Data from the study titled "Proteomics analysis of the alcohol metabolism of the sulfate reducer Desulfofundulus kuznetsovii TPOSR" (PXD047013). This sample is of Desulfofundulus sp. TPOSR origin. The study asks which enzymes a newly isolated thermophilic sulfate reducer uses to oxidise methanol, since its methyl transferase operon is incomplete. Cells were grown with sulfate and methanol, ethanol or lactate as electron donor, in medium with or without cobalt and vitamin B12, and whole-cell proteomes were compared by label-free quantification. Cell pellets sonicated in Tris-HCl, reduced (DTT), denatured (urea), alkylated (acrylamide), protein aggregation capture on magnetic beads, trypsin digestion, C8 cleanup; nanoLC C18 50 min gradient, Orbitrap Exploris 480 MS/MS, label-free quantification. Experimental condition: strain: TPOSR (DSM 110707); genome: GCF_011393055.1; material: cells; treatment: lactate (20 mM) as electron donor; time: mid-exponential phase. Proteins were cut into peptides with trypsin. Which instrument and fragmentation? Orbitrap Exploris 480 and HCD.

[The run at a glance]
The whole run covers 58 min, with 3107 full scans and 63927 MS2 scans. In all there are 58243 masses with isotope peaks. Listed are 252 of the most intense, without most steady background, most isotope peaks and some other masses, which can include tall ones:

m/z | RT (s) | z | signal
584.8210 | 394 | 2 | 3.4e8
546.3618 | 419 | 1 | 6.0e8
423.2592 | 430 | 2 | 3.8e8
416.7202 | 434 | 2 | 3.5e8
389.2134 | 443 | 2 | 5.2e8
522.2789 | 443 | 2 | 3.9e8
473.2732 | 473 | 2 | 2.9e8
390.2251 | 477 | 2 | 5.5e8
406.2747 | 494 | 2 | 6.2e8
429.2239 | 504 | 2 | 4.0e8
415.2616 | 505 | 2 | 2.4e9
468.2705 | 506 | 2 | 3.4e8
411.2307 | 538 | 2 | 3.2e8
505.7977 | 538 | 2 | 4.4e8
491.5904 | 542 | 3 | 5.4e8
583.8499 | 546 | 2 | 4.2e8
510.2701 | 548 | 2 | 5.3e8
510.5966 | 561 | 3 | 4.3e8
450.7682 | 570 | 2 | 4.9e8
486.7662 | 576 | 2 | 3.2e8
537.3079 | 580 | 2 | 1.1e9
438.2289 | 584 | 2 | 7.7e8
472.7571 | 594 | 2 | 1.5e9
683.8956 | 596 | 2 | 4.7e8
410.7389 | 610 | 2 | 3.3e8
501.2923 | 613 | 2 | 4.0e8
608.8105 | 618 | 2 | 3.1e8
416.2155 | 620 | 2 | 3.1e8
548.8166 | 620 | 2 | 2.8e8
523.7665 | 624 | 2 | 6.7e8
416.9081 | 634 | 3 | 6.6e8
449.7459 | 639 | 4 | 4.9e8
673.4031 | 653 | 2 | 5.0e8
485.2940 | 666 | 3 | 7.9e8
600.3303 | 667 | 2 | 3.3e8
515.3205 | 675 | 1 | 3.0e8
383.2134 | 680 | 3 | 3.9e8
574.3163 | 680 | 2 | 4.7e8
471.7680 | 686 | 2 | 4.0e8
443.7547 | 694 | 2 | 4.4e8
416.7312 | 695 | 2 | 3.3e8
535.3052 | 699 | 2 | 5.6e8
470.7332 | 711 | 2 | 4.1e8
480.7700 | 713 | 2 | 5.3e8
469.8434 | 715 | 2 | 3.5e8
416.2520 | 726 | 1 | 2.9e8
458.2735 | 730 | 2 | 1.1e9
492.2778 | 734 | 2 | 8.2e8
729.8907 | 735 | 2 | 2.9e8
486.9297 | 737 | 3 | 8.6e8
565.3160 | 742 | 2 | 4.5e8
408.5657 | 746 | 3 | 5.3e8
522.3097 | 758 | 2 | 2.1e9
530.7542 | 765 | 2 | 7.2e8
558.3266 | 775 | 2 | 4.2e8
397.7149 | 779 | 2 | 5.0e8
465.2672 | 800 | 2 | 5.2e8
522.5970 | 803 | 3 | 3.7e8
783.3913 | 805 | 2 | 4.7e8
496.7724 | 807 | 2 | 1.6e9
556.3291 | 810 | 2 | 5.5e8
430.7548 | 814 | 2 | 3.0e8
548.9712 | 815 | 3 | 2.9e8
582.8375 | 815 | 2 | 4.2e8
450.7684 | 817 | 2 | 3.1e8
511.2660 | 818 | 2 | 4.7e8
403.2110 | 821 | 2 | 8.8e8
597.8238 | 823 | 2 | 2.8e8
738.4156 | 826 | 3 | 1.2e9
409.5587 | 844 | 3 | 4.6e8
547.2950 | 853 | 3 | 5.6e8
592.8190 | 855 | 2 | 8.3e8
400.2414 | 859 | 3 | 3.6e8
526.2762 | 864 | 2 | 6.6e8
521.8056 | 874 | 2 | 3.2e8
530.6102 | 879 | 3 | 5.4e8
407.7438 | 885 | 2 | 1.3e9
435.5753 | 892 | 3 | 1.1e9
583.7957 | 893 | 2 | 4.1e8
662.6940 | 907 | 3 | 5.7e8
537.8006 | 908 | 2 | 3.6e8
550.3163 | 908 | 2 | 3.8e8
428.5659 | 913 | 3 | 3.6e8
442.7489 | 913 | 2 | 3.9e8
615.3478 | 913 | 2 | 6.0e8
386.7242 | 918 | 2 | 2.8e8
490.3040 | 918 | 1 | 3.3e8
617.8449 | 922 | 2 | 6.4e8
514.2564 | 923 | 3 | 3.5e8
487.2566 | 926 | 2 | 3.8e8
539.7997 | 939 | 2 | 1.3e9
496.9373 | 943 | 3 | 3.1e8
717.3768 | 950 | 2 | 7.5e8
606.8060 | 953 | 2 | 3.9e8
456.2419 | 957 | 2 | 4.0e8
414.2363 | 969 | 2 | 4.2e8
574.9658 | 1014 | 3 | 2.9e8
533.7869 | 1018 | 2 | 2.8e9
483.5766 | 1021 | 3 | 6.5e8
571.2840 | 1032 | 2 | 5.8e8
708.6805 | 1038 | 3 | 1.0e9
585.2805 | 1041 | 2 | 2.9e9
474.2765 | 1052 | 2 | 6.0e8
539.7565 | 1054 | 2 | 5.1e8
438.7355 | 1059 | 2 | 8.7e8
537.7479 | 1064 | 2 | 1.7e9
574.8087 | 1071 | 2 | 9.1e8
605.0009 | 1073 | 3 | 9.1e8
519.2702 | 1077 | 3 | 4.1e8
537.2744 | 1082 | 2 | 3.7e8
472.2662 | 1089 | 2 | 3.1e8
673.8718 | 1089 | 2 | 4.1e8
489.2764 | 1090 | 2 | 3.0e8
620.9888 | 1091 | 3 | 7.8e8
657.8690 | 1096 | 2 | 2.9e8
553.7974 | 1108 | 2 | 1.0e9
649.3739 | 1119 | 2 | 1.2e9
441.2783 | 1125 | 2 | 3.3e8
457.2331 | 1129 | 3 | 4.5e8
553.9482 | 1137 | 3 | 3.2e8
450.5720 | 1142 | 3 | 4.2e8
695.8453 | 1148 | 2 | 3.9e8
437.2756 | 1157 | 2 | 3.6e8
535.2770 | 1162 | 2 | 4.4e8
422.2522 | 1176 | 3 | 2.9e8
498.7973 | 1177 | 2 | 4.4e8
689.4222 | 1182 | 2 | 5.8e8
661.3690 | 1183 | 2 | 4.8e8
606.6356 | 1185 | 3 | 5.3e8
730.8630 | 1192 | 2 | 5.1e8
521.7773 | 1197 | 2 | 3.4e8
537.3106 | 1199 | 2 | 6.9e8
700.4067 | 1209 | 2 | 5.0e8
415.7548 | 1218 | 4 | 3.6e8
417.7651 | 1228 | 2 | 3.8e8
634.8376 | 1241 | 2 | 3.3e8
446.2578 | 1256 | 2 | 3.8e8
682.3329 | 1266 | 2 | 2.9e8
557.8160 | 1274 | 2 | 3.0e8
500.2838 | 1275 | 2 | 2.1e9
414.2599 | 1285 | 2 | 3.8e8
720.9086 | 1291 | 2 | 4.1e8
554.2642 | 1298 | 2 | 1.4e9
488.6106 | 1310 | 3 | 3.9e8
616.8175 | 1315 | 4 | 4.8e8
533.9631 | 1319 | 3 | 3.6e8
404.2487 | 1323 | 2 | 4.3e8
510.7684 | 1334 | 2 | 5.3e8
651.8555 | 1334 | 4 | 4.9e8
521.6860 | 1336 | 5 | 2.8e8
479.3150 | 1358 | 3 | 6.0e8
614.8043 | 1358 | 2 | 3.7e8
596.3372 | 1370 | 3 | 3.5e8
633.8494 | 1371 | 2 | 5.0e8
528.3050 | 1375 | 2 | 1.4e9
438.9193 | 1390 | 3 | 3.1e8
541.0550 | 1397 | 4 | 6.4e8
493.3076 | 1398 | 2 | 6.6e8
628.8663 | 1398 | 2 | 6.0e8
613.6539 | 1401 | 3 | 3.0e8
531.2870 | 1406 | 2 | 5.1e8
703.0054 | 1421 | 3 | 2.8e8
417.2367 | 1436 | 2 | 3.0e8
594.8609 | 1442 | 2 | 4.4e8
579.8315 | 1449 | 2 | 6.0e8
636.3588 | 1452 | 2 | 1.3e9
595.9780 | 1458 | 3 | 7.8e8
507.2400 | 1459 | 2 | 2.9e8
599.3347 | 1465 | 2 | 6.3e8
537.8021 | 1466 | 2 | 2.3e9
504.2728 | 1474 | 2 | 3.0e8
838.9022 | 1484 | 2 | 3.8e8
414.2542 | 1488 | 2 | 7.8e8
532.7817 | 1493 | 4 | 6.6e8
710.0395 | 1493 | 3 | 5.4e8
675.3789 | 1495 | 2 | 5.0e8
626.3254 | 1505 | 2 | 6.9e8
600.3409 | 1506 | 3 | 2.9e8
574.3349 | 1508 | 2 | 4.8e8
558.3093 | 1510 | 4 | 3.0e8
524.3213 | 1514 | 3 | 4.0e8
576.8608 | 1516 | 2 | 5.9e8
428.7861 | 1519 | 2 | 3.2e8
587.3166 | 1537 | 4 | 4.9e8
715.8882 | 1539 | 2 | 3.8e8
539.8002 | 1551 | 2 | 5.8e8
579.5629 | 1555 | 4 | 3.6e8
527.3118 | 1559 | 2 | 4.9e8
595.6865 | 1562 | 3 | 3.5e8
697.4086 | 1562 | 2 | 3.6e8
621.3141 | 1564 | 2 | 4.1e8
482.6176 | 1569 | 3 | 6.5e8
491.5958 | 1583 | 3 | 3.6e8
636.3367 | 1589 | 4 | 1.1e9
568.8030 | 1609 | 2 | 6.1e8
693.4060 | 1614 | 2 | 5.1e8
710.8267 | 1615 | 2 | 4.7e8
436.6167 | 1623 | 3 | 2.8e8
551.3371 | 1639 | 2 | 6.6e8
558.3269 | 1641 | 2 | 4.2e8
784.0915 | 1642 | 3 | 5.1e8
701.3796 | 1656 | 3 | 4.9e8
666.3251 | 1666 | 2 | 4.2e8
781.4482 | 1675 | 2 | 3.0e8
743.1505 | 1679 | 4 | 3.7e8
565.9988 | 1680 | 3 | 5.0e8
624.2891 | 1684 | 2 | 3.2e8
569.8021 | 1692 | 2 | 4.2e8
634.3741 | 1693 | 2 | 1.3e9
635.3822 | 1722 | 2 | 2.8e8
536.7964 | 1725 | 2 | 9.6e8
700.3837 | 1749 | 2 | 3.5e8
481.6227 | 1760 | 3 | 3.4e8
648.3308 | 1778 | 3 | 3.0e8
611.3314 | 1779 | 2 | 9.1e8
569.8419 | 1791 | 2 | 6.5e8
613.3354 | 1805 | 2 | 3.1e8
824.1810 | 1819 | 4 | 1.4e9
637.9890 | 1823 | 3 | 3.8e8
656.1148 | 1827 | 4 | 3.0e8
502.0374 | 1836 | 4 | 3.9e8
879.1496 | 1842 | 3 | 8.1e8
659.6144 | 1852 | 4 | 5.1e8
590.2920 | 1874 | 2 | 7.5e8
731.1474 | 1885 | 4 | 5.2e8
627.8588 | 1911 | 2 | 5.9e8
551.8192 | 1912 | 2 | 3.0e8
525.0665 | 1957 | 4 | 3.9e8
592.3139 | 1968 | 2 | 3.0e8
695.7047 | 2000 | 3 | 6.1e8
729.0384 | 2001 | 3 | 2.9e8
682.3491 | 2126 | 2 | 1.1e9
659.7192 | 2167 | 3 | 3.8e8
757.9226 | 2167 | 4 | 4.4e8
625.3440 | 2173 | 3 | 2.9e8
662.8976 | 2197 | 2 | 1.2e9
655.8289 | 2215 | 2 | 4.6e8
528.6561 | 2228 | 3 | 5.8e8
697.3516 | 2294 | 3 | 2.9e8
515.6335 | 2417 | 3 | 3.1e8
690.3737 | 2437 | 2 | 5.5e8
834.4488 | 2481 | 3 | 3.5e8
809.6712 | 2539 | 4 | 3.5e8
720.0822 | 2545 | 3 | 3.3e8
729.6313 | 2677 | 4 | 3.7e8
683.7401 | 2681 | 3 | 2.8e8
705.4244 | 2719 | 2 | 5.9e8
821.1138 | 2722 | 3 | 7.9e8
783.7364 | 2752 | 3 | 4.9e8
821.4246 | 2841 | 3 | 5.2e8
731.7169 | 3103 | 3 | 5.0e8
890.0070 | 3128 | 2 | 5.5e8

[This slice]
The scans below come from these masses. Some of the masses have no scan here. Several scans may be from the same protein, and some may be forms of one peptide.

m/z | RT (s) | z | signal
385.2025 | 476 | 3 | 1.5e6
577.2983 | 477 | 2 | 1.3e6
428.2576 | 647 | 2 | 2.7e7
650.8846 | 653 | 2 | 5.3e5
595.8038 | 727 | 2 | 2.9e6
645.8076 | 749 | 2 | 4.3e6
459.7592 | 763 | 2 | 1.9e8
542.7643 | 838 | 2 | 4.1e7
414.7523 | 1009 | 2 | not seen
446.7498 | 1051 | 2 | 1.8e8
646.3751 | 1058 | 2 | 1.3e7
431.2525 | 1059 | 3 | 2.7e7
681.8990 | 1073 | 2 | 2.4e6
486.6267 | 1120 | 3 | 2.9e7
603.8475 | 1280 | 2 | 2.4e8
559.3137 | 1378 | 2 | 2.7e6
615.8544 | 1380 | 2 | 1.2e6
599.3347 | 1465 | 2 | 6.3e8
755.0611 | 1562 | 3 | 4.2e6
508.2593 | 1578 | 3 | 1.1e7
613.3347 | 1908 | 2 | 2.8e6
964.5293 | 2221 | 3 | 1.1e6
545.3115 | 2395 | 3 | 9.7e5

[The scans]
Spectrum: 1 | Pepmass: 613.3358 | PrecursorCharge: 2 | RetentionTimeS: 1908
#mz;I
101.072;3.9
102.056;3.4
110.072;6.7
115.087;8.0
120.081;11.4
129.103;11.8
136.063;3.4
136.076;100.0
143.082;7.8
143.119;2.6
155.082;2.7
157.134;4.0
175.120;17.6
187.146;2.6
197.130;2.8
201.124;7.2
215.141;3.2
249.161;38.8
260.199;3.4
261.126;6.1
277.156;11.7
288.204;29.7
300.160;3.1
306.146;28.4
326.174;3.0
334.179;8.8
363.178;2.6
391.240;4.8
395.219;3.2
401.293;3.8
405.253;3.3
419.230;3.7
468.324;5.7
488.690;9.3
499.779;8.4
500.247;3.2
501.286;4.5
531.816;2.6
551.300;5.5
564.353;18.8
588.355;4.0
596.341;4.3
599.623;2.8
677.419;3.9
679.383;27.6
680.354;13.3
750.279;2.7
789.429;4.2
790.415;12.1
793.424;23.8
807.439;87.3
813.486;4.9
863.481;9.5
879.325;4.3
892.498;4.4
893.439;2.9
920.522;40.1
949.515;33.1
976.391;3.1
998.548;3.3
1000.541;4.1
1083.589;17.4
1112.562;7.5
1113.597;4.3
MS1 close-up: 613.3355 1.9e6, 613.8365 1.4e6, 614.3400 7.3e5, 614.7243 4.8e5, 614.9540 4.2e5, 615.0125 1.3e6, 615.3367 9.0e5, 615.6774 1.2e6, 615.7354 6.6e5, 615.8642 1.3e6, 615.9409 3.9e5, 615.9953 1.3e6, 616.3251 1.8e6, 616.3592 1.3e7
Peptide: IYGVLETQFR (prob. 99%)
Source protein: Small ribosomal subunit protein uS4 (rpsD, A0A1M6GAD1, Desulfofundulus thermosubterraneus)
Annotated peaks: 175.120 is y1; 551.300 is y4; 793.424 is y6; 892.498 is y7; 949.515 is y8; 1112.562 is y9; 277.156 is b2; 334.179 is b3; 249.161 is a2; 101.072 is Imm-Q; 102.056 is Imm-E; 120.081 is Imm-F; 136.076 is Imm-Y

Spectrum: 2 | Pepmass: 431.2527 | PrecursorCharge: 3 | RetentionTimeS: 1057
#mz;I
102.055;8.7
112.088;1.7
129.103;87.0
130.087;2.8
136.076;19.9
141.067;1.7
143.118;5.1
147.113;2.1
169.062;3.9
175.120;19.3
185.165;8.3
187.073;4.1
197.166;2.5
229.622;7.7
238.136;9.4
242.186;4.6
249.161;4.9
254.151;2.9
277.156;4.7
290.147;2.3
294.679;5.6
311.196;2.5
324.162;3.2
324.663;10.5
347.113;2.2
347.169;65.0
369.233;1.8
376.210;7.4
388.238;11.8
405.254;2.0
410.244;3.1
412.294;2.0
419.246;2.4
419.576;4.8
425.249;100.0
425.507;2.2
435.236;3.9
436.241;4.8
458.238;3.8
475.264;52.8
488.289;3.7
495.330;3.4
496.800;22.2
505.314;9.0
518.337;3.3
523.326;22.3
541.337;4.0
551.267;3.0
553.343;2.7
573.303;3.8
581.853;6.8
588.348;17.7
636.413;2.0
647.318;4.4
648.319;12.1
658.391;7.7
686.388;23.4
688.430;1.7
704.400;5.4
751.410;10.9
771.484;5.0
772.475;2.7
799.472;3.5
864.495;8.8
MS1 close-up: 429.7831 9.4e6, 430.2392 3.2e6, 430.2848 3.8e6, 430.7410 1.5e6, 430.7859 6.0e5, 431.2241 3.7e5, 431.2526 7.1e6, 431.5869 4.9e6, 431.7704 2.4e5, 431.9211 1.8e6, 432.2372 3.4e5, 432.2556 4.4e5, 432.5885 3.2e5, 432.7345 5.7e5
Peptide: EGVK[Methyl]LYLKGDR (prob. 40%)
Source protein: Small ribosomal subunit protein uS4 (rpsD, A0A1M6GAD1, Desulfofundulus thermosubterraneus), if the peptide is right
Annotated peaks: 175.120 is y1; 290.147 is y2; 347.169 is y3; 475.264 is y4; 238.136 is y4++; 588.348 is y5; 294.679 is y5++; 751.410 is y6; 376.210 is y6++; 864.495 is y7; 553.343 is y9++; 369.233 is y9+++; 581.853 is y10++; 388.238 is y10+++; 187.073 is b2; 541.337 is b5; 704.400 is b6; 458.238 is y4-NH3; 229.622 is y4-NH3++; 169.062 is b2-H2O; 410.244 is b4-H2O; 523.326 is b5-H2O; 686.388 is b6-H2O; 799.472 is b7-H2O; 102.055 is a1; 425.249 is precursor-H2O+++; 242.186 is internal VK[Methyl]; 249.161 is internal LY-CO; 277.156 is internal LY; 405.254 is internal YLK; 412.294 is internal GVK[Methyl]L; 518.337 is internal VK[Methyl]LY; 112.088 is Imm-R-NH3; 136.076 is Imm-Y

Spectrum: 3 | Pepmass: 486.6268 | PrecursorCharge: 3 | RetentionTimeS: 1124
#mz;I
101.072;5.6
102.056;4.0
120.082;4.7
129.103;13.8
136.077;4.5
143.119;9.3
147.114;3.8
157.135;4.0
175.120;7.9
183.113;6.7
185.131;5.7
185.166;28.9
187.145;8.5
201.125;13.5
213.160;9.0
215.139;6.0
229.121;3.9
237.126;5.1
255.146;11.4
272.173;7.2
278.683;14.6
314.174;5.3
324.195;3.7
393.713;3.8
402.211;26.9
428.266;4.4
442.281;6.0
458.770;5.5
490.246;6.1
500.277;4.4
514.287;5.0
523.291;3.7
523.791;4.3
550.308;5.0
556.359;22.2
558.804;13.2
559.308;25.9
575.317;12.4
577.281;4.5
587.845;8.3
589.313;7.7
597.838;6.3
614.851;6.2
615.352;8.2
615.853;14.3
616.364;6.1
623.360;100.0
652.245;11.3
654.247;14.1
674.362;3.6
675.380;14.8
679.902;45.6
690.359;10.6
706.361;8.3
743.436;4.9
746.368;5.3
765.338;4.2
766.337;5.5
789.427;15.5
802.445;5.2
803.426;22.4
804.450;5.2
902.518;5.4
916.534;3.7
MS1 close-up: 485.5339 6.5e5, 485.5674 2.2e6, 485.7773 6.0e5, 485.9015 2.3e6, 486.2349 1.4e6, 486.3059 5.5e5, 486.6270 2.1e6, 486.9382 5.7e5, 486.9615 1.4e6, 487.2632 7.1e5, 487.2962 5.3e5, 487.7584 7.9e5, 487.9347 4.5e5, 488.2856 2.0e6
Peptide: VLAYRGEIPGVRK (prob. 99%)
Source protein: Small ribosomal subunit protein uS14 (rpsZ, A0A1M6G9B6, Desulfofundulus thermosubterraneus)
Annotated peaks: 147.114 is y1; 556.359 is y5; 278.683 is y5++; 587.845 is y10++; 623.360 is y11++; 679.902 is y12++; 213.160 is b2; 789.427 is b7; 902.518 is b8; 129.103 is y1-H2O; 442.281 is y4-NH3; 614.851 is y11-NH3++; 185.166 is a2; 102.056 is Imm-E; 136.077 is Imm-Y; 615.352 is y11-NH3++ 13C

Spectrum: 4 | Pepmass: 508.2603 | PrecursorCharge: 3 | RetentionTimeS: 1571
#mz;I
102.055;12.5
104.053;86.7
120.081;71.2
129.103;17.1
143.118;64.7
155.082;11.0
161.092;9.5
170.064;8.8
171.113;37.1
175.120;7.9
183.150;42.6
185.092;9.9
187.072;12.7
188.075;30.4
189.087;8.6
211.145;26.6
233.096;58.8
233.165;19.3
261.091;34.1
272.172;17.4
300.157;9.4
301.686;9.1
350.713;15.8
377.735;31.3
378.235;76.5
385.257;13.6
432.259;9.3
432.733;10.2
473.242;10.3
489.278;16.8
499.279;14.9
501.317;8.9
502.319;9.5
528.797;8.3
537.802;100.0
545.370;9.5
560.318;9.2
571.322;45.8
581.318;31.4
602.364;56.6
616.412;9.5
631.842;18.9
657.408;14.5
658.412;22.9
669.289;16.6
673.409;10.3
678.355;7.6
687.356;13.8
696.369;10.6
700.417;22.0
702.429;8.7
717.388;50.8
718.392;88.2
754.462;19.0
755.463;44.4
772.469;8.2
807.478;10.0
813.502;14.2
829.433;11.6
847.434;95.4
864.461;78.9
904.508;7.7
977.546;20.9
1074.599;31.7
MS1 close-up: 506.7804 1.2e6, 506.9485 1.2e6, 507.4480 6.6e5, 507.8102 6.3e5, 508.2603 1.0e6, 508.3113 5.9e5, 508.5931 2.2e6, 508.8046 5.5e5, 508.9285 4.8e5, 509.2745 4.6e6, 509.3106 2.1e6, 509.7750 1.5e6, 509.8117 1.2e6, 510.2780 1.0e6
Peptide: METSPLFDGIREK (prob. 99%)
Source protein: Uncharacterized protein (SAMN02745219_03542, A0A1M6MW30, Desulfofundulus thermosubterraneus)
Annotated peaks: 432.259 is y3; 602.364 is y5; 301.686 is y5++; 717.388 is y6; 864.461 is y7; 432.733 is y7++; 977.546 is y8; 489.278 is y8++; 1074.599 is y9; 537.802 is y9++; 581.318 is y10++; 631.842 is y11++; 696.369 is y12++; 261.091 is b2; 129.103 is y1-H2O; 847.434 is y7-NH3; 528.797 is y9-H2O++; 687.356 is y12-H2O++; 233.096 is a2; 143.118 is internal GI-CO; 161.092 is internal TS-CO; 171.113 is internal GI; 183.150 is internal PL-CO; 185.092 is internal SP; 189.087 is internal TS; 211.145 is internal PL; 473.242 is internal PLFD; 102.055 is Imm-E; 104.053 is Imm-M; 120.081 is Imm-F

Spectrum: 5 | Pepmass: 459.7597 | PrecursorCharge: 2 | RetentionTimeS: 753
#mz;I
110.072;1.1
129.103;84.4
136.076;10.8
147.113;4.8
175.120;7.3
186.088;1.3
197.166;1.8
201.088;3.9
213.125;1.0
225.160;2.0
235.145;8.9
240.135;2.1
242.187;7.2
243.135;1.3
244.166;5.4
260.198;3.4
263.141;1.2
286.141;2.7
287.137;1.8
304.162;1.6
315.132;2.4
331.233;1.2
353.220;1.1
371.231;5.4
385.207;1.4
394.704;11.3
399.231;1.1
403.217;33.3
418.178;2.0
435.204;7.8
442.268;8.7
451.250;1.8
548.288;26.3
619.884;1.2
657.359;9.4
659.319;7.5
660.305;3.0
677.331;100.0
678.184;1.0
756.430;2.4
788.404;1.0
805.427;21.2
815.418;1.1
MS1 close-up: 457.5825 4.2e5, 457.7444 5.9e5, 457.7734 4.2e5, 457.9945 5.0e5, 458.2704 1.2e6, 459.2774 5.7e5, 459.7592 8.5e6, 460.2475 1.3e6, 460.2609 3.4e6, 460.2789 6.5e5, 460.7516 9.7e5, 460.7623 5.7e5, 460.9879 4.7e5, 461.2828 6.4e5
Peptide: IKELMER (prob. 99%)
Source protein: Small ribosomal subunit protein uS4 (rpsD, A0A1M6GAD1, Desulfofundulus thermosubterraneus)
Annotated peaks: 175.120 is y1; 304.162 is y2; 435.204 is y3; 548.288 is y4; 677.331 is y5; 805.427 is y6; 403.217 is y6++; 242.187 is b2; 371.231 is b3; 287.137 is y2-NH3; 418.178 is y3-NH3; 659.319 is y5-H2O; 660.305 is y5-NH3; 788.404 is y6-NH3; 394.704 is y6-NH3++; 225.160 is b2-NH3; 353.220 is b3-H2O; 451.250 is precursor-NH3++; 243.135 is internal EL

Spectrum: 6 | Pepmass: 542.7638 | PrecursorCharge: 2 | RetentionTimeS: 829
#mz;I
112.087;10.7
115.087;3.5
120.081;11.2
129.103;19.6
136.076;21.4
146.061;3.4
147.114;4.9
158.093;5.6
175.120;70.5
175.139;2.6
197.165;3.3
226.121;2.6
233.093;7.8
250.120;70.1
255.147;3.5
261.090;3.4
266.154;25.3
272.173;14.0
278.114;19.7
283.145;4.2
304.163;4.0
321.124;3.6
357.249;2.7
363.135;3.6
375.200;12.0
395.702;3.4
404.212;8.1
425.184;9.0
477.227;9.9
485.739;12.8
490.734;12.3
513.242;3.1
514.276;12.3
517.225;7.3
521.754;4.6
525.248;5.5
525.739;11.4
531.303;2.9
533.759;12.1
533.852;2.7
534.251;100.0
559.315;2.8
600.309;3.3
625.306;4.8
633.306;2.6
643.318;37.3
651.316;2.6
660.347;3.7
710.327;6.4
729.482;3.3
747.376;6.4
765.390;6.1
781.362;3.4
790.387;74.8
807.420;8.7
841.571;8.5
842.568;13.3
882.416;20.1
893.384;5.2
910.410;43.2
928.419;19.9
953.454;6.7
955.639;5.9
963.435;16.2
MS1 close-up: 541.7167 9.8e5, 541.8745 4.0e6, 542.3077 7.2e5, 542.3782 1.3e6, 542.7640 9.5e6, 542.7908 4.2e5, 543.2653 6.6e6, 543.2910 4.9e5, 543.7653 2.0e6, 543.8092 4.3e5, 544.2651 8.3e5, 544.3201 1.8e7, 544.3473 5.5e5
Peptide: NYFERAER (prob. 99%)
Source protein: Small ribosomal subunit protein uS4 (rpsD, A0A1M6GAD1, Desulfofundulus thermosubterraneus)
Annotated peaks: 175.120 is y1; 304.163 is y2; 375.200 is y3; 531.303 is y4; 266.154 is y4++; 660.347 is y5; 807.420 is y6; 404.212 is y6++; 485.739 is y7++; 278.114 is b2; 425.184 is b3; 710.327 is b5; 781.362 is b6; 910.410 is b7; 158.093 is y1-NH3; 514.276 is y4-NH3; 643.318 is y5-NH3; 790.387 is y6-NH3; 395.702 is y6-NH3++; 953.454 is y7-NH3; 477.227 is y7-NH3++; 261.090 is b2-NH3; 893.384 is b7-NH3; 250.120 is a2; 882.416 is a7; 533.759 is precursor-H2O++; 534.251 is precursor-NH3++; 112.087 is Imm-R-NH3; 120.081 is Imm-F; 136.076 is Imm-Y

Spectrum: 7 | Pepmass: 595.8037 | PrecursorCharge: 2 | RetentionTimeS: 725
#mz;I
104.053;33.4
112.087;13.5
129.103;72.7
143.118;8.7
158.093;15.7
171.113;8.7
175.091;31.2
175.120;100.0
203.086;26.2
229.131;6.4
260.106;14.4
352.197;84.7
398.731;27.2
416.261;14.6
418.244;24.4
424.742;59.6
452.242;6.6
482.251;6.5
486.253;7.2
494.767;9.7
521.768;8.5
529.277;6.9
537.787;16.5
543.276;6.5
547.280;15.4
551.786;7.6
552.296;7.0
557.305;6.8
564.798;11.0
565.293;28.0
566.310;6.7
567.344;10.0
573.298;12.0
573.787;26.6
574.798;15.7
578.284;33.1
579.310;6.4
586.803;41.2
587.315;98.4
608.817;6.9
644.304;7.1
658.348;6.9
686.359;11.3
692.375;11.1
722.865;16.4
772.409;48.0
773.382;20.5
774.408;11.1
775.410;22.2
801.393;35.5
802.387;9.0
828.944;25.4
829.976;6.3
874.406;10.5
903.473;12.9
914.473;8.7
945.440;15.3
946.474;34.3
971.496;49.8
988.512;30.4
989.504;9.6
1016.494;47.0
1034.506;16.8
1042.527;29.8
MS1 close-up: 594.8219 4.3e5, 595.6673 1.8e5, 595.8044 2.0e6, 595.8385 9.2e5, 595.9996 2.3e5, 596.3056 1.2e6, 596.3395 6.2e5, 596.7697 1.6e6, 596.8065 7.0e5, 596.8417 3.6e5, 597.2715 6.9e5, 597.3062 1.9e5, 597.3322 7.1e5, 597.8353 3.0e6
Peptide: MAGLDRETAAR (prob. 99%)
Source protein: Undecaprenyl-diphosphatase (uppP, A0A1M6B767, Desulfofundulus thermosubterraneus)
Annotated peaks: 175.120 is y1; 418.244 is y4; 547.280 is y5; 352.197 is y6++; 988.512 is y9; 494.767 is y9++; 203.086 is b2; 260.106 is b3; 874.406 is b8; 945.440 is b9; 1016.494 is b10; 158.093 is y1-NH3; 229.131 is y2-NH3; 529.277 is y5-H2O; 686.359 is y6-NH3; 801.393 is y7-NH3; 914.473 is y8-NH3; 971.496 is y9-NH3; 486.253 is y9-NH3++; 1042.527 is y10-NH3; 521.768 is y10-NH3++; 175.091 is a2; 586.803 is precursor-H2O++; 143.118 is internal GL-CO; 171.113 is internal GL; 104.053 is Imm-M; 112.087 is Imm-R-NH3

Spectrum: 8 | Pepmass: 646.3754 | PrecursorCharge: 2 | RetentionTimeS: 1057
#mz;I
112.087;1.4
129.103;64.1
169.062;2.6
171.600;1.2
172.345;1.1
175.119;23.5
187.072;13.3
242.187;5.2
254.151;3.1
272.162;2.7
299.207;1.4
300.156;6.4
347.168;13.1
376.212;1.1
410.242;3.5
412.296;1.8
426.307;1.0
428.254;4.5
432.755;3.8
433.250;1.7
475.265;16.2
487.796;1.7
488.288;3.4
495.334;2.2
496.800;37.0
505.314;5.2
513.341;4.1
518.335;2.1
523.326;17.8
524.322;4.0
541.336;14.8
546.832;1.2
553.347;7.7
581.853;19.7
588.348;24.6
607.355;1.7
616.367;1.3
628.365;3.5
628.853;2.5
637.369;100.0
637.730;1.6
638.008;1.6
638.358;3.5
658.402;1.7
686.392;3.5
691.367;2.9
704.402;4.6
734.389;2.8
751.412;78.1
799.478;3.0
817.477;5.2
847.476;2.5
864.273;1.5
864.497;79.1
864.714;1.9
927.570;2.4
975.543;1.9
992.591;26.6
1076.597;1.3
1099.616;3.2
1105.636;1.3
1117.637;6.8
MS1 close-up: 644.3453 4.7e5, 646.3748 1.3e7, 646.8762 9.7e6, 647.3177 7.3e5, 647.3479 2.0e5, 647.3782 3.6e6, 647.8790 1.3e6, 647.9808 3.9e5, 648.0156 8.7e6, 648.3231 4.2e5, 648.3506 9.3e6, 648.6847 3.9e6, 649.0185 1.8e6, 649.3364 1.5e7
Peptide: no confident match

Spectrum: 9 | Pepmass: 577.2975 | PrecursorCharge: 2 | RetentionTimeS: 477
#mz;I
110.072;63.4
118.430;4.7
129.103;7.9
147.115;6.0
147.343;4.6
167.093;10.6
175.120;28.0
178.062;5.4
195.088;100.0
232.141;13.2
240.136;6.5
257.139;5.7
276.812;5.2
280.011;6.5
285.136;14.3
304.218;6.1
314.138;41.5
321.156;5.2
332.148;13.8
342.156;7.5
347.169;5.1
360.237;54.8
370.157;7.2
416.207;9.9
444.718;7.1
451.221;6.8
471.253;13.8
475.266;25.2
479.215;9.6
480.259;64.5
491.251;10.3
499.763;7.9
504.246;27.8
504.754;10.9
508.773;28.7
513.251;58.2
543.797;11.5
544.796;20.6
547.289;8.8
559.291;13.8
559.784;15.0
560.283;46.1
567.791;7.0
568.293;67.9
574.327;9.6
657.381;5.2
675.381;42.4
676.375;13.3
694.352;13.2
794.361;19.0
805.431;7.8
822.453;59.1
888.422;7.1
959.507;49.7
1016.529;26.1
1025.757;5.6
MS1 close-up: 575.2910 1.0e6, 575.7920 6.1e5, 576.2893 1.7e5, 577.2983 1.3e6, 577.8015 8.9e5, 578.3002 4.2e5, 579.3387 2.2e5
Peptide: HGHFTVN[Deamidated]GRK (prob. 99%)
Source protein: Small ribosomal subunit protein uS4 (rpsD, A0A1M6GAD1, Desulfofundulus thermosubterraneus)
Annotated peaks: 147.115 is y1; 360.237 is y3; 475.266 is y4; 574.327 is y5; 675.381 is y6; 822.453 is y7; 959.507 is y8; 480.259 is y8++; 1016.529 is y9; 508.773 is y9++; 195.088 is b2; 332.148 is b3; 479.215 is b4; 794.361 is b7; 504.246 is b9++; 129.103 is y1-H2O; 805.431 is y7-NH3; 471.253 is y8-H2O++; 499.763 is y9-H2O++; 314.138 is b3-H2O; 167.093 is a2; 451.221 is a4; 568.293 is precursor-H2O++; 257.139 is internal HF-CO; 285.136 is internal HF; 342.156 is internal GHF; 110.072 is Imm-H

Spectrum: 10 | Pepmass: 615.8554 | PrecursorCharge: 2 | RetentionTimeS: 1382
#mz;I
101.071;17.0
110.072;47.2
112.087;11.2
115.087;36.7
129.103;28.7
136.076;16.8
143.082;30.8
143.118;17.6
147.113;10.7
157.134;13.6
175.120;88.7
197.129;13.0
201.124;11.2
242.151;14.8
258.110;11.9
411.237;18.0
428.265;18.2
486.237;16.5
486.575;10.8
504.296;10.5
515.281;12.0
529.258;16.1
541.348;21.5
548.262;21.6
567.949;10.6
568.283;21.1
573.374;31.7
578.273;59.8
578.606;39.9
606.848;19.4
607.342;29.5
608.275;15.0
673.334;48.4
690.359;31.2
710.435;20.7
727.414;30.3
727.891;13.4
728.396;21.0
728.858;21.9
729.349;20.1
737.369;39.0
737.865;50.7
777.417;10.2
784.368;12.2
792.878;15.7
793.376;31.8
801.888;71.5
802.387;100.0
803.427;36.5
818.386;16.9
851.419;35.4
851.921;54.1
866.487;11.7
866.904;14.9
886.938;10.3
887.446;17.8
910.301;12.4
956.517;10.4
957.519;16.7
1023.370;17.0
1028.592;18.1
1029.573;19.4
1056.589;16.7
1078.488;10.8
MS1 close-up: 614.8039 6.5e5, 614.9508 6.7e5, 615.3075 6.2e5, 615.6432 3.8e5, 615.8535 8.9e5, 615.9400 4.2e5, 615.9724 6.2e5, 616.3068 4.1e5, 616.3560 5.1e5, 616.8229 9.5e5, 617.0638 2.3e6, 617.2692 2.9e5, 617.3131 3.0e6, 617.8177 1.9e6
Peptide: LAYRGEIPGVR (prob. 99%)
Source protein: Small ribosomal subunit protein uS14 (rpsZ, A0A1M6G9B6, Desulfofundulus thermosubterraneus)
Annotated peaks: 175.120 is y1; 428.265 is y4; 541.348 is y5; 727.414 is y7; 504.296 is b4; 690.359 is b6; 957.519 is b9; 1056.589 is b10; 411.237 is y4-NH3; 866.487 is y8-NH3; 515.281 is y9-NH3++; 673.334 is b6-NH3; 157.134 is a2; 1028.592 is a10; 606.848 is precursor-H2O++; 607.342 is precursor-NH3++; 112.087 is Imm-R-NH3; 136.076 is Imm-Y

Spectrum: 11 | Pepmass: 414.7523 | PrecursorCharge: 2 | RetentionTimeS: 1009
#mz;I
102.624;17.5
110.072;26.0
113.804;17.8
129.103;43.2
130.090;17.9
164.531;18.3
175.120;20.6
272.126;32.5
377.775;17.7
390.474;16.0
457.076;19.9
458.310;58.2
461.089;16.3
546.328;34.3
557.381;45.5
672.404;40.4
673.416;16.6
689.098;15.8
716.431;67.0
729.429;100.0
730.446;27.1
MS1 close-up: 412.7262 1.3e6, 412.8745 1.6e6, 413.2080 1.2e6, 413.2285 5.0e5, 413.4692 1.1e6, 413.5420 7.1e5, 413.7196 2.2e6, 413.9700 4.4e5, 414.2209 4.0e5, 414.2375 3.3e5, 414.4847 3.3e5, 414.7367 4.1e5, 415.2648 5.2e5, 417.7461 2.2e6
Peptide: VGDVIAVR (prob. 99%)
Source protein: Small ribosomal subunit protein uS4 (rpsD, A0A1M6GAD1, Desulfofundulus thermosubterraneus)
Annotated peaks: 175.120 is y1; 458.310 is y4; 557.381 is y5; 672.404 is y6; 729.429 is y7; 272.126 is b3; 129.103 is a2

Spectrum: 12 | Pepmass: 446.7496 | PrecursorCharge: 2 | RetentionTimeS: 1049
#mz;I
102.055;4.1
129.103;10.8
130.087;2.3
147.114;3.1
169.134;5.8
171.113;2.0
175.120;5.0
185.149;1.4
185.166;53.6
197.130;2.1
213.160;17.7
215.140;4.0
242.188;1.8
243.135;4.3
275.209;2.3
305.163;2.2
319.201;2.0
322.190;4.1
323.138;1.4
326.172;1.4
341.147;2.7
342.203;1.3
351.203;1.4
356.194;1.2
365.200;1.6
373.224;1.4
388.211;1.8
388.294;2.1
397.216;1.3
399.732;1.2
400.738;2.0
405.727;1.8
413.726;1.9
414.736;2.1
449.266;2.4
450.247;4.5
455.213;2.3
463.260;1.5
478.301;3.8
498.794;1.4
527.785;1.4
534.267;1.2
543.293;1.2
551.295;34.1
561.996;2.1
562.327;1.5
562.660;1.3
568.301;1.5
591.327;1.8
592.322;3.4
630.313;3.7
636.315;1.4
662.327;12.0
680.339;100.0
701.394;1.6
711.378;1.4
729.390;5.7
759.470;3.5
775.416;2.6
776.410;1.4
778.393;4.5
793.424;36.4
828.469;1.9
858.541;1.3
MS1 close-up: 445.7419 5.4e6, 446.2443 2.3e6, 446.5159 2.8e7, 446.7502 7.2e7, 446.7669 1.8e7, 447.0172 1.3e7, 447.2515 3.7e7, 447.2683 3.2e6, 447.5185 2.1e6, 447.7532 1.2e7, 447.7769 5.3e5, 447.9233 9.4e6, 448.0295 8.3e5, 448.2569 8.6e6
Relative to scan 1, this peptide measures about 333.17 Da lighter. Shared peaks include scan 1's y1, y4 and y6.
Peptide: VLETQFR (prob. 99%)
Source protein: Small ribosomal subunit protein uS4 (rpsD, A0A1M6GAD1, Desulfofundulus thermosubterraneus)
Annotated peaks: 175.120 is y1; 322.190 is y2; 450.247 is y3; 551.295 is y4; 680.339 is y5; 793.424 is y6; 397.216 is y6++; 213.160 is b2; 342.203 is b3; 305.163 is y2-NH3; 534.267 is y4-NH3; 662.327 is y5-H2O; 775.416 is y6-H2O; 388.211 is y6-H2O++; 185.166 is a2; 215.140 is internal LE-CO; 243.135 is internal LE; 102.055 is Imm-E

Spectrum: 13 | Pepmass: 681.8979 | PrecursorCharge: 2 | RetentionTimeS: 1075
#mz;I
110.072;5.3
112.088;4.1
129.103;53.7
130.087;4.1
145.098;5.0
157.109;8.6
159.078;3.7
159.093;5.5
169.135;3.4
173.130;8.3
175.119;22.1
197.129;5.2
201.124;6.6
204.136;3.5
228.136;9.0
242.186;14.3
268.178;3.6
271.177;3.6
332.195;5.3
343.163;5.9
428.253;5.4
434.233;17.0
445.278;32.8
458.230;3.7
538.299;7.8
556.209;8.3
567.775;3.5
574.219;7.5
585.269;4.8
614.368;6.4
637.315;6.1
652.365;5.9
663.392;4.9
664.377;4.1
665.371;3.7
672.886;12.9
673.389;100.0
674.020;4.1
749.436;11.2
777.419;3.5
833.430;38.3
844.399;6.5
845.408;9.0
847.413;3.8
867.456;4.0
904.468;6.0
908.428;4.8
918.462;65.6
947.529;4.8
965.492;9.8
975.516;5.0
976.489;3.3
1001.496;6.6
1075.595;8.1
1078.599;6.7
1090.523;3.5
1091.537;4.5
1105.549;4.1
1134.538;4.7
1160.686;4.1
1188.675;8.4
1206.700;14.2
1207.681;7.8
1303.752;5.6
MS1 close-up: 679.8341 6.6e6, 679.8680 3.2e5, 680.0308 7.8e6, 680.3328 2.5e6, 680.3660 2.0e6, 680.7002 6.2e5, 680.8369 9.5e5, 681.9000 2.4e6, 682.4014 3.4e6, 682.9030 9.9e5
Peptide: RKISEYGLQLR (prob. 99%)
Source protein: Small ribosomal subunit protein uS4 (rpsD, A0A1M6GAD1, Desulfofundulus thermosubterraneus)
Annotated peaks: 175.119 is y1; 749.436 is y6; 965.492 is y8; 1078.599 is y9; 1206.700 is y10; 614.368 is b5; 777.419 is b6; 947.529 is b8; 1075.595 is b9; 538.299 is b9++; 1188.675 is b10; 157.109 is y1-H2O; 271.177 is y2-NH3; 268.178 is b2-NH3; 1160.686 is a10; 672.886 is precursor-H2O++; 673.389 is precursor-NH3++; 112.088 is Imm-R-NH3

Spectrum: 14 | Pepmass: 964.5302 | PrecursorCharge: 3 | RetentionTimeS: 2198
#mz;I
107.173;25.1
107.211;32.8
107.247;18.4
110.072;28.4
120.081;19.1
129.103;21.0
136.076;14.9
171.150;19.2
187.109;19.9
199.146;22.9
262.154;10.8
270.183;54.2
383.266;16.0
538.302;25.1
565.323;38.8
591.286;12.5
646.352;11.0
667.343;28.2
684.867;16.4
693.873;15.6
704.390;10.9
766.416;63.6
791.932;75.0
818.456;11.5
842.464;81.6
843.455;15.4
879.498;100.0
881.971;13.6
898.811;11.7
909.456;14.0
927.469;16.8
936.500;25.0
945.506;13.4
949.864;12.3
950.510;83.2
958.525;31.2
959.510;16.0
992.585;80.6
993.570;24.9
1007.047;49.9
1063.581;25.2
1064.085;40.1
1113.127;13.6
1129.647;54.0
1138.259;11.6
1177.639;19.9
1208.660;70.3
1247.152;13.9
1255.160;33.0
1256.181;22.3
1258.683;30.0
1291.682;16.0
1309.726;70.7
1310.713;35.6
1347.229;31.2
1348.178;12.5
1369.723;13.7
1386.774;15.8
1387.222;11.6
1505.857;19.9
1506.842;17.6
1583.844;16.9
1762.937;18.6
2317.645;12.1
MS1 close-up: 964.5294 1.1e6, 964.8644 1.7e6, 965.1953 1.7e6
Peptide: VVALPTRDQIDTPVQEHLIVELYS[Formyl]K (prob. 85%)
Source protein: Small ribosomal subunit protein uS4 (rpsD, A0A1M6GAD1, Desulfofundulus thermosubterraneus)
Annotated peaks: 538.302 is y4; 667.343 is y5; 766.416 is y6; 879.498 is y7; 992.585 is y8; 1129.647 is y9; 565.323 is y9++; 1258.683 is y10; 693.873 is y11++; 791.932 is y13++; 842.464 is y14++; 1255.160 is y21++; 1347.229 is y23++; 199.146 is b2; 270.183 is b3; 383.266 is b4; 1208.660 is b11; 1309.726 is b12; 1505.857 is b14; 1762.937 is b16; 881.971 is b16++; 950.510 is b17++; 1007.047 is b18++; 1063.581 is b19++; 1113.127 is b20++; 1177.639 is b21++; 129.103 is y1-H2O; 1369.723 is y11-NH3; 684.867 is y11-H2O++; 1291.682 is b12-H2O; 646.352 is b12-H2O++; 171.150 is a2; 958.525 is precursor-H2O+++; 110.072 is Imm-H; 136.076 is Imm-Y; 1064.085 is b19++ 13C

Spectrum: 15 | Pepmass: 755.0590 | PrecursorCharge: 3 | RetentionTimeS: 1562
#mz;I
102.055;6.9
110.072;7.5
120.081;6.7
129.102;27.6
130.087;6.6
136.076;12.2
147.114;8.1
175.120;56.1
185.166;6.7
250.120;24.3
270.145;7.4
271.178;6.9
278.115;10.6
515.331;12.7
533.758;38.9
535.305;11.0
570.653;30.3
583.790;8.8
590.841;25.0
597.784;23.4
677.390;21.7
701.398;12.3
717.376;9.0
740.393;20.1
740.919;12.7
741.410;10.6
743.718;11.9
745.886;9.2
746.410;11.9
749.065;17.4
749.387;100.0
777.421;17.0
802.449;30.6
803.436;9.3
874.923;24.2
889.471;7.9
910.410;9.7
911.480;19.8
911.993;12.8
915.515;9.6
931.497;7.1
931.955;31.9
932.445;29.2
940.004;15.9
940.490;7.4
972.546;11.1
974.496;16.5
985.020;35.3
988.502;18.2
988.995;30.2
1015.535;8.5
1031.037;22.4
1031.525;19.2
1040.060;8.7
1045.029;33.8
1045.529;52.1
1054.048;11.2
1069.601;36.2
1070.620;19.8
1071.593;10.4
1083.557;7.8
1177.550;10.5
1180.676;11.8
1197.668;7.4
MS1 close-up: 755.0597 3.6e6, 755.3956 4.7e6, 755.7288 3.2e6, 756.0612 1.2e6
Relative to scan 6, this peptide measures about 1178.64 Da heavier. The peaks in common include scan 6's b2, b7 and y1.
Peptide: NYFERAERQPGITGENLLR (prob. 99%)
Source protein: Small ribosomal subunit protein uS4 (rpsD, A0A1M6GAD1, Desulfofundulus thermosubterraneus)
Annotated peaks: 175.120 is y1; 515.331 is y4; 701.398 is y6; 802.449 is y7; 915.515 is y8; 972.546 is y9; 1069.601 is y10; 535.305 is y10++; 1197.668 is y11; 677.390 is y12++; 777.421 is y14++; 278.115 is b2; 910.410 is b7; 533.758 is b8++; 597.784 is b9++; 874.923 is b15++; 931.955 is b16++; 988.502 is b17++; 1045.029 is b18++; 271.178 is y2-NH3; 911.480 is y16-NH3++; 985.020 is y17-NH3++; 1177.550 is b9-NH3; 250.120 is a2; 749.065 is precursor-H2O+++; 749.387 is precursor-NH3+++; 102.055 is Imm-E; 120.081 is Imm-F; 136.076 is Imm-Y; 1045.529 is b18++ 13C

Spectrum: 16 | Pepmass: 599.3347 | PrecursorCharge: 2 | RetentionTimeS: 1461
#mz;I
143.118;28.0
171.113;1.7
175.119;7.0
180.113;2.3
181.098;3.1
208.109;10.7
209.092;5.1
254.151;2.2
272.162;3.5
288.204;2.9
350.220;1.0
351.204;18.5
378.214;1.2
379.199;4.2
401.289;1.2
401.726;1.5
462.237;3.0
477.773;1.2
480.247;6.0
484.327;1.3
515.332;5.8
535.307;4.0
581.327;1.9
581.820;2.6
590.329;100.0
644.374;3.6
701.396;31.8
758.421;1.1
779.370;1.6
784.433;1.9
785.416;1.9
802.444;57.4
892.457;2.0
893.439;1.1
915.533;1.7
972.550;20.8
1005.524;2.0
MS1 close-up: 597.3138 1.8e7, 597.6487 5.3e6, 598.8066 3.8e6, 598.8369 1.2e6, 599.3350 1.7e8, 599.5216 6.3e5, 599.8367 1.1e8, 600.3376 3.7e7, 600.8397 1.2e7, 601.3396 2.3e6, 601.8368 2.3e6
Against scan 15, the neutral mass is about 1065.50 Da lighter. Shared peaks include that scan's y1, y4, y6, y7, y8, y9 and y10++.
Peptide: QPGITGENLLR (prob. 99%)
Source protein: Small ribosomal subunit protein uS4 (rpsD, A0A1M6GAD1, Desulfofundulus thermosubterraneus)
Annotated peaks: 175.119 is y1; 288.204 is y2; 401.289 is y3; 515.332 is y4; 644.374 is y5; 701.396 is y6; 351.204 is y6++; 802.444 is y7; 401.726 is y7++; 915.533 is y8; 972.550 is y9; 535.307 is y10++; 784.433 is y7-H2O; 785.416 is y7-NH3; 477.773 is y9-H2O++; 208.109 is b2-H2O; 209.092 is b2-NH3; 378.214 is b4-H2O; 379.199 is b4-NH3; 480.247 is b5-NH3; 779.370 is b8-H2O; 892.457 is b9-H2O; 893.439 is b9-NH3; 590.329 is precursor-H2O++; 143.118 is internal GI-CO; 171.113 is internal GI; 254.151 is internal GIT-H2O; 272.162 is internal GIT

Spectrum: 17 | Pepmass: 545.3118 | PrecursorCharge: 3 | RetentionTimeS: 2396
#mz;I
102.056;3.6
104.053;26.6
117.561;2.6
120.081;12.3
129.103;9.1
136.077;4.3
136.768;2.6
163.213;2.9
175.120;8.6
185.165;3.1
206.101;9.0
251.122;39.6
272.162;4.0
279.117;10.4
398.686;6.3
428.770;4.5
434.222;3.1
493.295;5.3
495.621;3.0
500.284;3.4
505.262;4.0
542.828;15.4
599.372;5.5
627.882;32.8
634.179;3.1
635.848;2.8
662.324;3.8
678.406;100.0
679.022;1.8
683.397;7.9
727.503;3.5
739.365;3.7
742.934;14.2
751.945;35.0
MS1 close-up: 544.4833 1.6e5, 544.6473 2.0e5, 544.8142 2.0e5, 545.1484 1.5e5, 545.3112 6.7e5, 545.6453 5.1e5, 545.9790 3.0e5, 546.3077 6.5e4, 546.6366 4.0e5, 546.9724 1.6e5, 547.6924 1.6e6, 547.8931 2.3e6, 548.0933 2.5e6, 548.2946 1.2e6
Peptide: MFTGLVEEIGILRR (prob. 99%)
Source protein: Riboflavin synthase (SAMN02745219_02870, A0A1M6KFS3, Desulfofundulus thermosubterraneus)
Annotated peaks: 175.120 is y1; 727.503 is y6; 428.770 is y7++; 493.295 is y8++; 542.828 is y9++; 599.372 is y10++; 627.882 is y11++; 678.406 is y12++; 751.945 is y13++; 279.117 is b2; 742.934 is y13-H2O++; 251.122 is a2; 272.162 is internal TGL; 102.056 is Imm-E; 104.053 is Imm-M; 120.081 is Imm-F

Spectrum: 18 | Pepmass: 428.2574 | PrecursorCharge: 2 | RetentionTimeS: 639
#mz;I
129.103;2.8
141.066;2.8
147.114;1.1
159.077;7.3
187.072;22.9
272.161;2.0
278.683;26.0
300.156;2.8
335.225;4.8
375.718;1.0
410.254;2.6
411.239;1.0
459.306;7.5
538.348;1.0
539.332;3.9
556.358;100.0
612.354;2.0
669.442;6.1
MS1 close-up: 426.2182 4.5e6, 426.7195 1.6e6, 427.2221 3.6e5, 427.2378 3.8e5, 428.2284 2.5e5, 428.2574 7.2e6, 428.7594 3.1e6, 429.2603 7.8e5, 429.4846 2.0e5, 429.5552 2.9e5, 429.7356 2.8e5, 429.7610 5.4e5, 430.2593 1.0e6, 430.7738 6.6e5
Compared with scan 3, this peptide measures about 602.36 Da lighter. The peaks in common include scan 3's y1, y5 and y5++. Moved by the same mass: scan 3's b7 to 187.072 (b2 here), b8 to 300.156 (b3 here).
Peptide: GEIPGVRK (prob. 99%)
Source protein: Small ribosomal subunit protein uS14 (rpsZ, A0A1M6G9B6, Desulfofundulus thermosubterraneus)
Annotated peaks: 147.114 is y1; 459.306 is y4; 556.358 is y5; 278.683 is y5++; 669.442 is y6; 335.225 is y6++; 187.072 is b2; 300.156 is b3; 129.103 is y1-H2O; 539.332 is y5-NH3; 159.077 is a2; 272.161 is a3; 410.254 is internal PGVR

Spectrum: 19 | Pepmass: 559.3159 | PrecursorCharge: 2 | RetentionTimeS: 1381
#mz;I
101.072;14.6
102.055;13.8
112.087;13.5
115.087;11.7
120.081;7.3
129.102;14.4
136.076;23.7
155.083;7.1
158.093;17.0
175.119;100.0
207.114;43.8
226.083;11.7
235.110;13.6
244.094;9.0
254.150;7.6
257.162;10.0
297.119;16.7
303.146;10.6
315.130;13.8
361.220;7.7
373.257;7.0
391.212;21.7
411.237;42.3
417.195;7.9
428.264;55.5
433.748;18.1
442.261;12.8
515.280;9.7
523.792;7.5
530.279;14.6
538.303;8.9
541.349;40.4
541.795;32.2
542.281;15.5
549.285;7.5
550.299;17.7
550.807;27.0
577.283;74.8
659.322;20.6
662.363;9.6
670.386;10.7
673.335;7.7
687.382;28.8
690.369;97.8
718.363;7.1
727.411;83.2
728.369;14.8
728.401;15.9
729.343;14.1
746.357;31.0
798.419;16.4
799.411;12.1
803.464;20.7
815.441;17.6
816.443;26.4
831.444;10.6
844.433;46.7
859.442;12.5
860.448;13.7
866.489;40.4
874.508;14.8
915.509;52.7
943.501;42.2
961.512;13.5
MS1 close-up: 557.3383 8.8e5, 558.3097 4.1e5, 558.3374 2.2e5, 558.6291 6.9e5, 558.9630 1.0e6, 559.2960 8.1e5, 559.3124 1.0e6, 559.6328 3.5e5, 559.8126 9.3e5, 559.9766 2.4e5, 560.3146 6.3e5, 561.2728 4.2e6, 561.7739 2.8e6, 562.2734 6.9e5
Relative to scan 10, the neutral mass is about 113.08 Da lighter. Shared peaks include that scan's y1, y4, y5 and y7. Shifted by that mass: that scan's b4 to 391.212 (b3 here), b6 to 577.283 (b5 here), b9 to 844.433 (b8 here), b10 to 943.501 (b9 here).
Peptide: AYRGEIPGVR (prob. 90%)
Source protein: Small ribosomal subunit protein uS14 (rpsZ, A0A1M6G9B6, Desulfofundulus thermosubterraneus)
Annotated peaks: 175.119 is y1; 428.264 is y4; 541.349 is y5; 670.386 is y6; 727.411 is y7; 442.261 is y8++; 523.792 is y9++; 235.110 is b2; 391.212 is b3; 577.283 is b5; 690.369 is b6; 844.433 is b8; 943.501 is b9; 158.093 is y1-NH3; 257.162 is y2-NH3; 411.237 is y4-NH3; 866.489 is y8-NH3; 433.748 is y8-NH3++; 515.280 is y9-NH3++; 673.335 is b6-NH3; 207.114 is a2; 662.363 is a6; 816.443 is a8; 915.509 is a9; 550.299 is precursor-H2O++; 155.083 is internal PG; 254.150 is internal PGV; 102.055 is Imm-E; 112.087 is Imm-R-NH3; 136.076 is Imm-Y

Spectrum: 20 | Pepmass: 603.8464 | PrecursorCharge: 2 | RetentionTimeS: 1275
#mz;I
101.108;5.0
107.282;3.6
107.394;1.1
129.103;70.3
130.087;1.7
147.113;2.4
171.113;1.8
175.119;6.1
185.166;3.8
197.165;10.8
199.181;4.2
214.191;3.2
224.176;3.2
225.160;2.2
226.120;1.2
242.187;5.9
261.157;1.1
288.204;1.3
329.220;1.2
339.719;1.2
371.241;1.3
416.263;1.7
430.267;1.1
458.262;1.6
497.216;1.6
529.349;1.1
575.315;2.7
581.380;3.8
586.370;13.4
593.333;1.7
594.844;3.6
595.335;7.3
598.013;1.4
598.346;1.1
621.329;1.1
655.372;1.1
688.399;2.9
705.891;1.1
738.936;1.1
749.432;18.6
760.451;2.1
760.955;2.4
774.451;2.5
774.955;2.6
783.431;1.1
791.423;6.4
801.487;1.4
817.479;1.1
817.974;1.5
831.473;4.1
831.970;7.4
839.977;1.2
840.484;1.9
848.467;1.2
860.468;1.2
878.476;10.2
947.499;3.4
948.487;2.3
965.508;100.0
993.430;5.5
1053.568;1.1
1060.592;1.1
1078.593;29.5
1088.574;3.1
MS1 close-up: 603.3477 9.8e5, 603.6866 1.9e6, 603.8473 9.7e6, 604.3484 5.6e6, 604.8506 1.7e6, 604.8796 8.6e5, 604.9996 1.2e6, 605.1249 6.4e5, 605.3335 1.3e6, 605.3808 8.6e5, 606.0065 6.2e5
Against scan 13, the neutral mass is about 156.10 Da lighter. Recurring here: that scan's y1, y6, y8 and y9. Shifted by that mass: scan 13's b5 to 458.262 (b4 here), b6 to 621.329 (b5 here).
Peptide: KISEYGLQLR (prob. 99%)
Source protein: Small ribosomal subunit protein uS4 (rpsD, A0A1M6GAD1, Desulfofundulus thermosubterraneus)
Annotated peaks: 175.119 is y1; 288.204 is y2; 416.263 is y3; 529.349 is y4; 586.370 is y5; 749.432 is y6; 878.476 is y7; 965.508 is y8; 1078.593 is y9; 242.187 is b2; 329.220 is b3; 458.262 is b4; 621.329 is b5; 860.468 is y7-H2O; 947.499 is y8-H2O; 948.487 is y8-NH3; 1060.592 is y9-H2O; 224.176 is b2-H2O; 225.160 is b2-NH3; 101.108 is a1; 214.191 is a2; 430.267 is a4; 593.333 is a5; 594.844 is precursor-H2O++; 595.335 is precursor-NH3++; 171.113 is internal GL

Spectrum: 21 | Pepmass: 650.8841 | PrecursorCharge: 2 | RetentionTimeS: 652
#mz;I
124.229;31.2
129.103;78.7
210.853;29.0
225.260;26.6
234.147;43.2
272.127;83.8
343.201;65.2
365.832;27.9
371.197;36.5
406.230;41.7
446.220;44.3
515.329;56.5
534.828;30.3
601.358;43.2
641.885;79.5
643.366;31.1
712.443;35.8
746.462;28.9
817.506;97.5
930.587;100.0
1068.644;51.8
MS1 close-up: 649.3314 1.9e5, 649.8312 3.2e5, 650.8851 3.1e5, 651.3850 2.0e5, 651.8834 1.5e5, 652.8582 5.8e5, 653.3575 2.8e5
Peptide: VGDVIAVREKSK (prob. 90%)
Source protein: Small ribosomal subunit protein uS4 (rpsD, A0A1M6GAD1, Desulfofundulus thermosubterraneus)
Annotated peaks: 234.147 is y2; 746.462 is y6; 817.506 is y7; 930.587 is y8; 515.329 is y9++; 601.358 is y11++; 272.127 is b3; 371.197 is b4; 129.103 is a2; 343.201 is a4; 641.885 is precursor-H2O++

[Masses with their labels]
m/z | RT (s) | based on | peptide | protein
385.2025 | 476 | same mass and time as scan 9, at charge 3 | HGHFTVN[Deamidated]GRK | rpsD
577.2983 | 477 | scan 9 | HGHFTVN[Deamidated]GRK | rpsD
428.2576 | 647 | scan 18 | GEIPGVRK | rpsZ
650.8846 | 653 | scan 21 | VGDVIAVREKSK | rpsD
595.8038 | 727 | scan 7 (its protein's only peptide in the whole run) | MAGLDRETAAR | uppP (rests on one peptide)
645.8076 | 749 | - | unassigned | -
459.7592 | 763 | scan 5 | IKELMER | rpsD
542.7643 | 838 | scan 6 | NYFERAER | rpsD
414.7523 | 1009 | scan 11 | VGDVIAVR | rpsD
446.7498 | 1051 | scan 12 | VLETQFR | rpsD
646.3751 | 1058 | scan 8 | unassigned | -
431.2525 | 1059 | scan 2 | EGVK[Methyl]LYLKGDR (only a guess) | rpsD, if the peptide is right
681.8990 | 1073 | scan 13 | RKISEYGLQLR | rpsD
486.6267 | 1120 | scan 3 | VLAYRGEIPGVRK | rpsZ
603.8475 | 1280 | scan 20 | KISEYGLQLR | rpsD
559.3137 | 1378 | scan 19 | AYRGEIPGVR | rpsZ
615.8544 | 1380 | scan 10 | LAYRGEIPGVR | rpsZ
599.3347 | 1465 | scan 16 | QPGITGENLLR | rpsD
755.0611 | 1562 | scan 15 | NYFERAERQPGITGENLLR | rpsD
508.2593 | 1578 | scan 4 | METSPLFDGIREK | Uncharacterized protein (A0A1M6MW30)
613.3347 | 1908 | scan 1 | IYGVLETQFR | rpsD
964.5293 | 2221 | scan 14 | VVALPTRDQIDTPVQEHLIVELYS[Formyl]K | rpsD
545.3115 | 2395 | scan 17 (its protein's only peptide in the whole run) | MFTGLVEEIGILRR | Riboflavin synthase (A0A1M6KFS3) (rests on one peptide)

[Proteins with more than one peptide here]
- Scans 1, 5, 6, 9, 11, 12, 13, 14, 15, 16, 20 and 21: 12 peptides of Small ribosomal subunit protein uS4 (rpsD, A0A1M6GAD1, Desulfofundulus thermosubterraneus). These scans cover residues 48-58, 66-94, 122-131, 141-152, 157-163 and 184-208 of its 208 residues. Scan 2 may belong here too.
- Scans 3, 10, 18 and 19: 4 peptides of Small ribosomal subunit protein uS14 (rpsZ, A0A1M6G9B6, Desulfofundulus thermosubterraneus). These scans cover residues 46-58 of its 61 residues.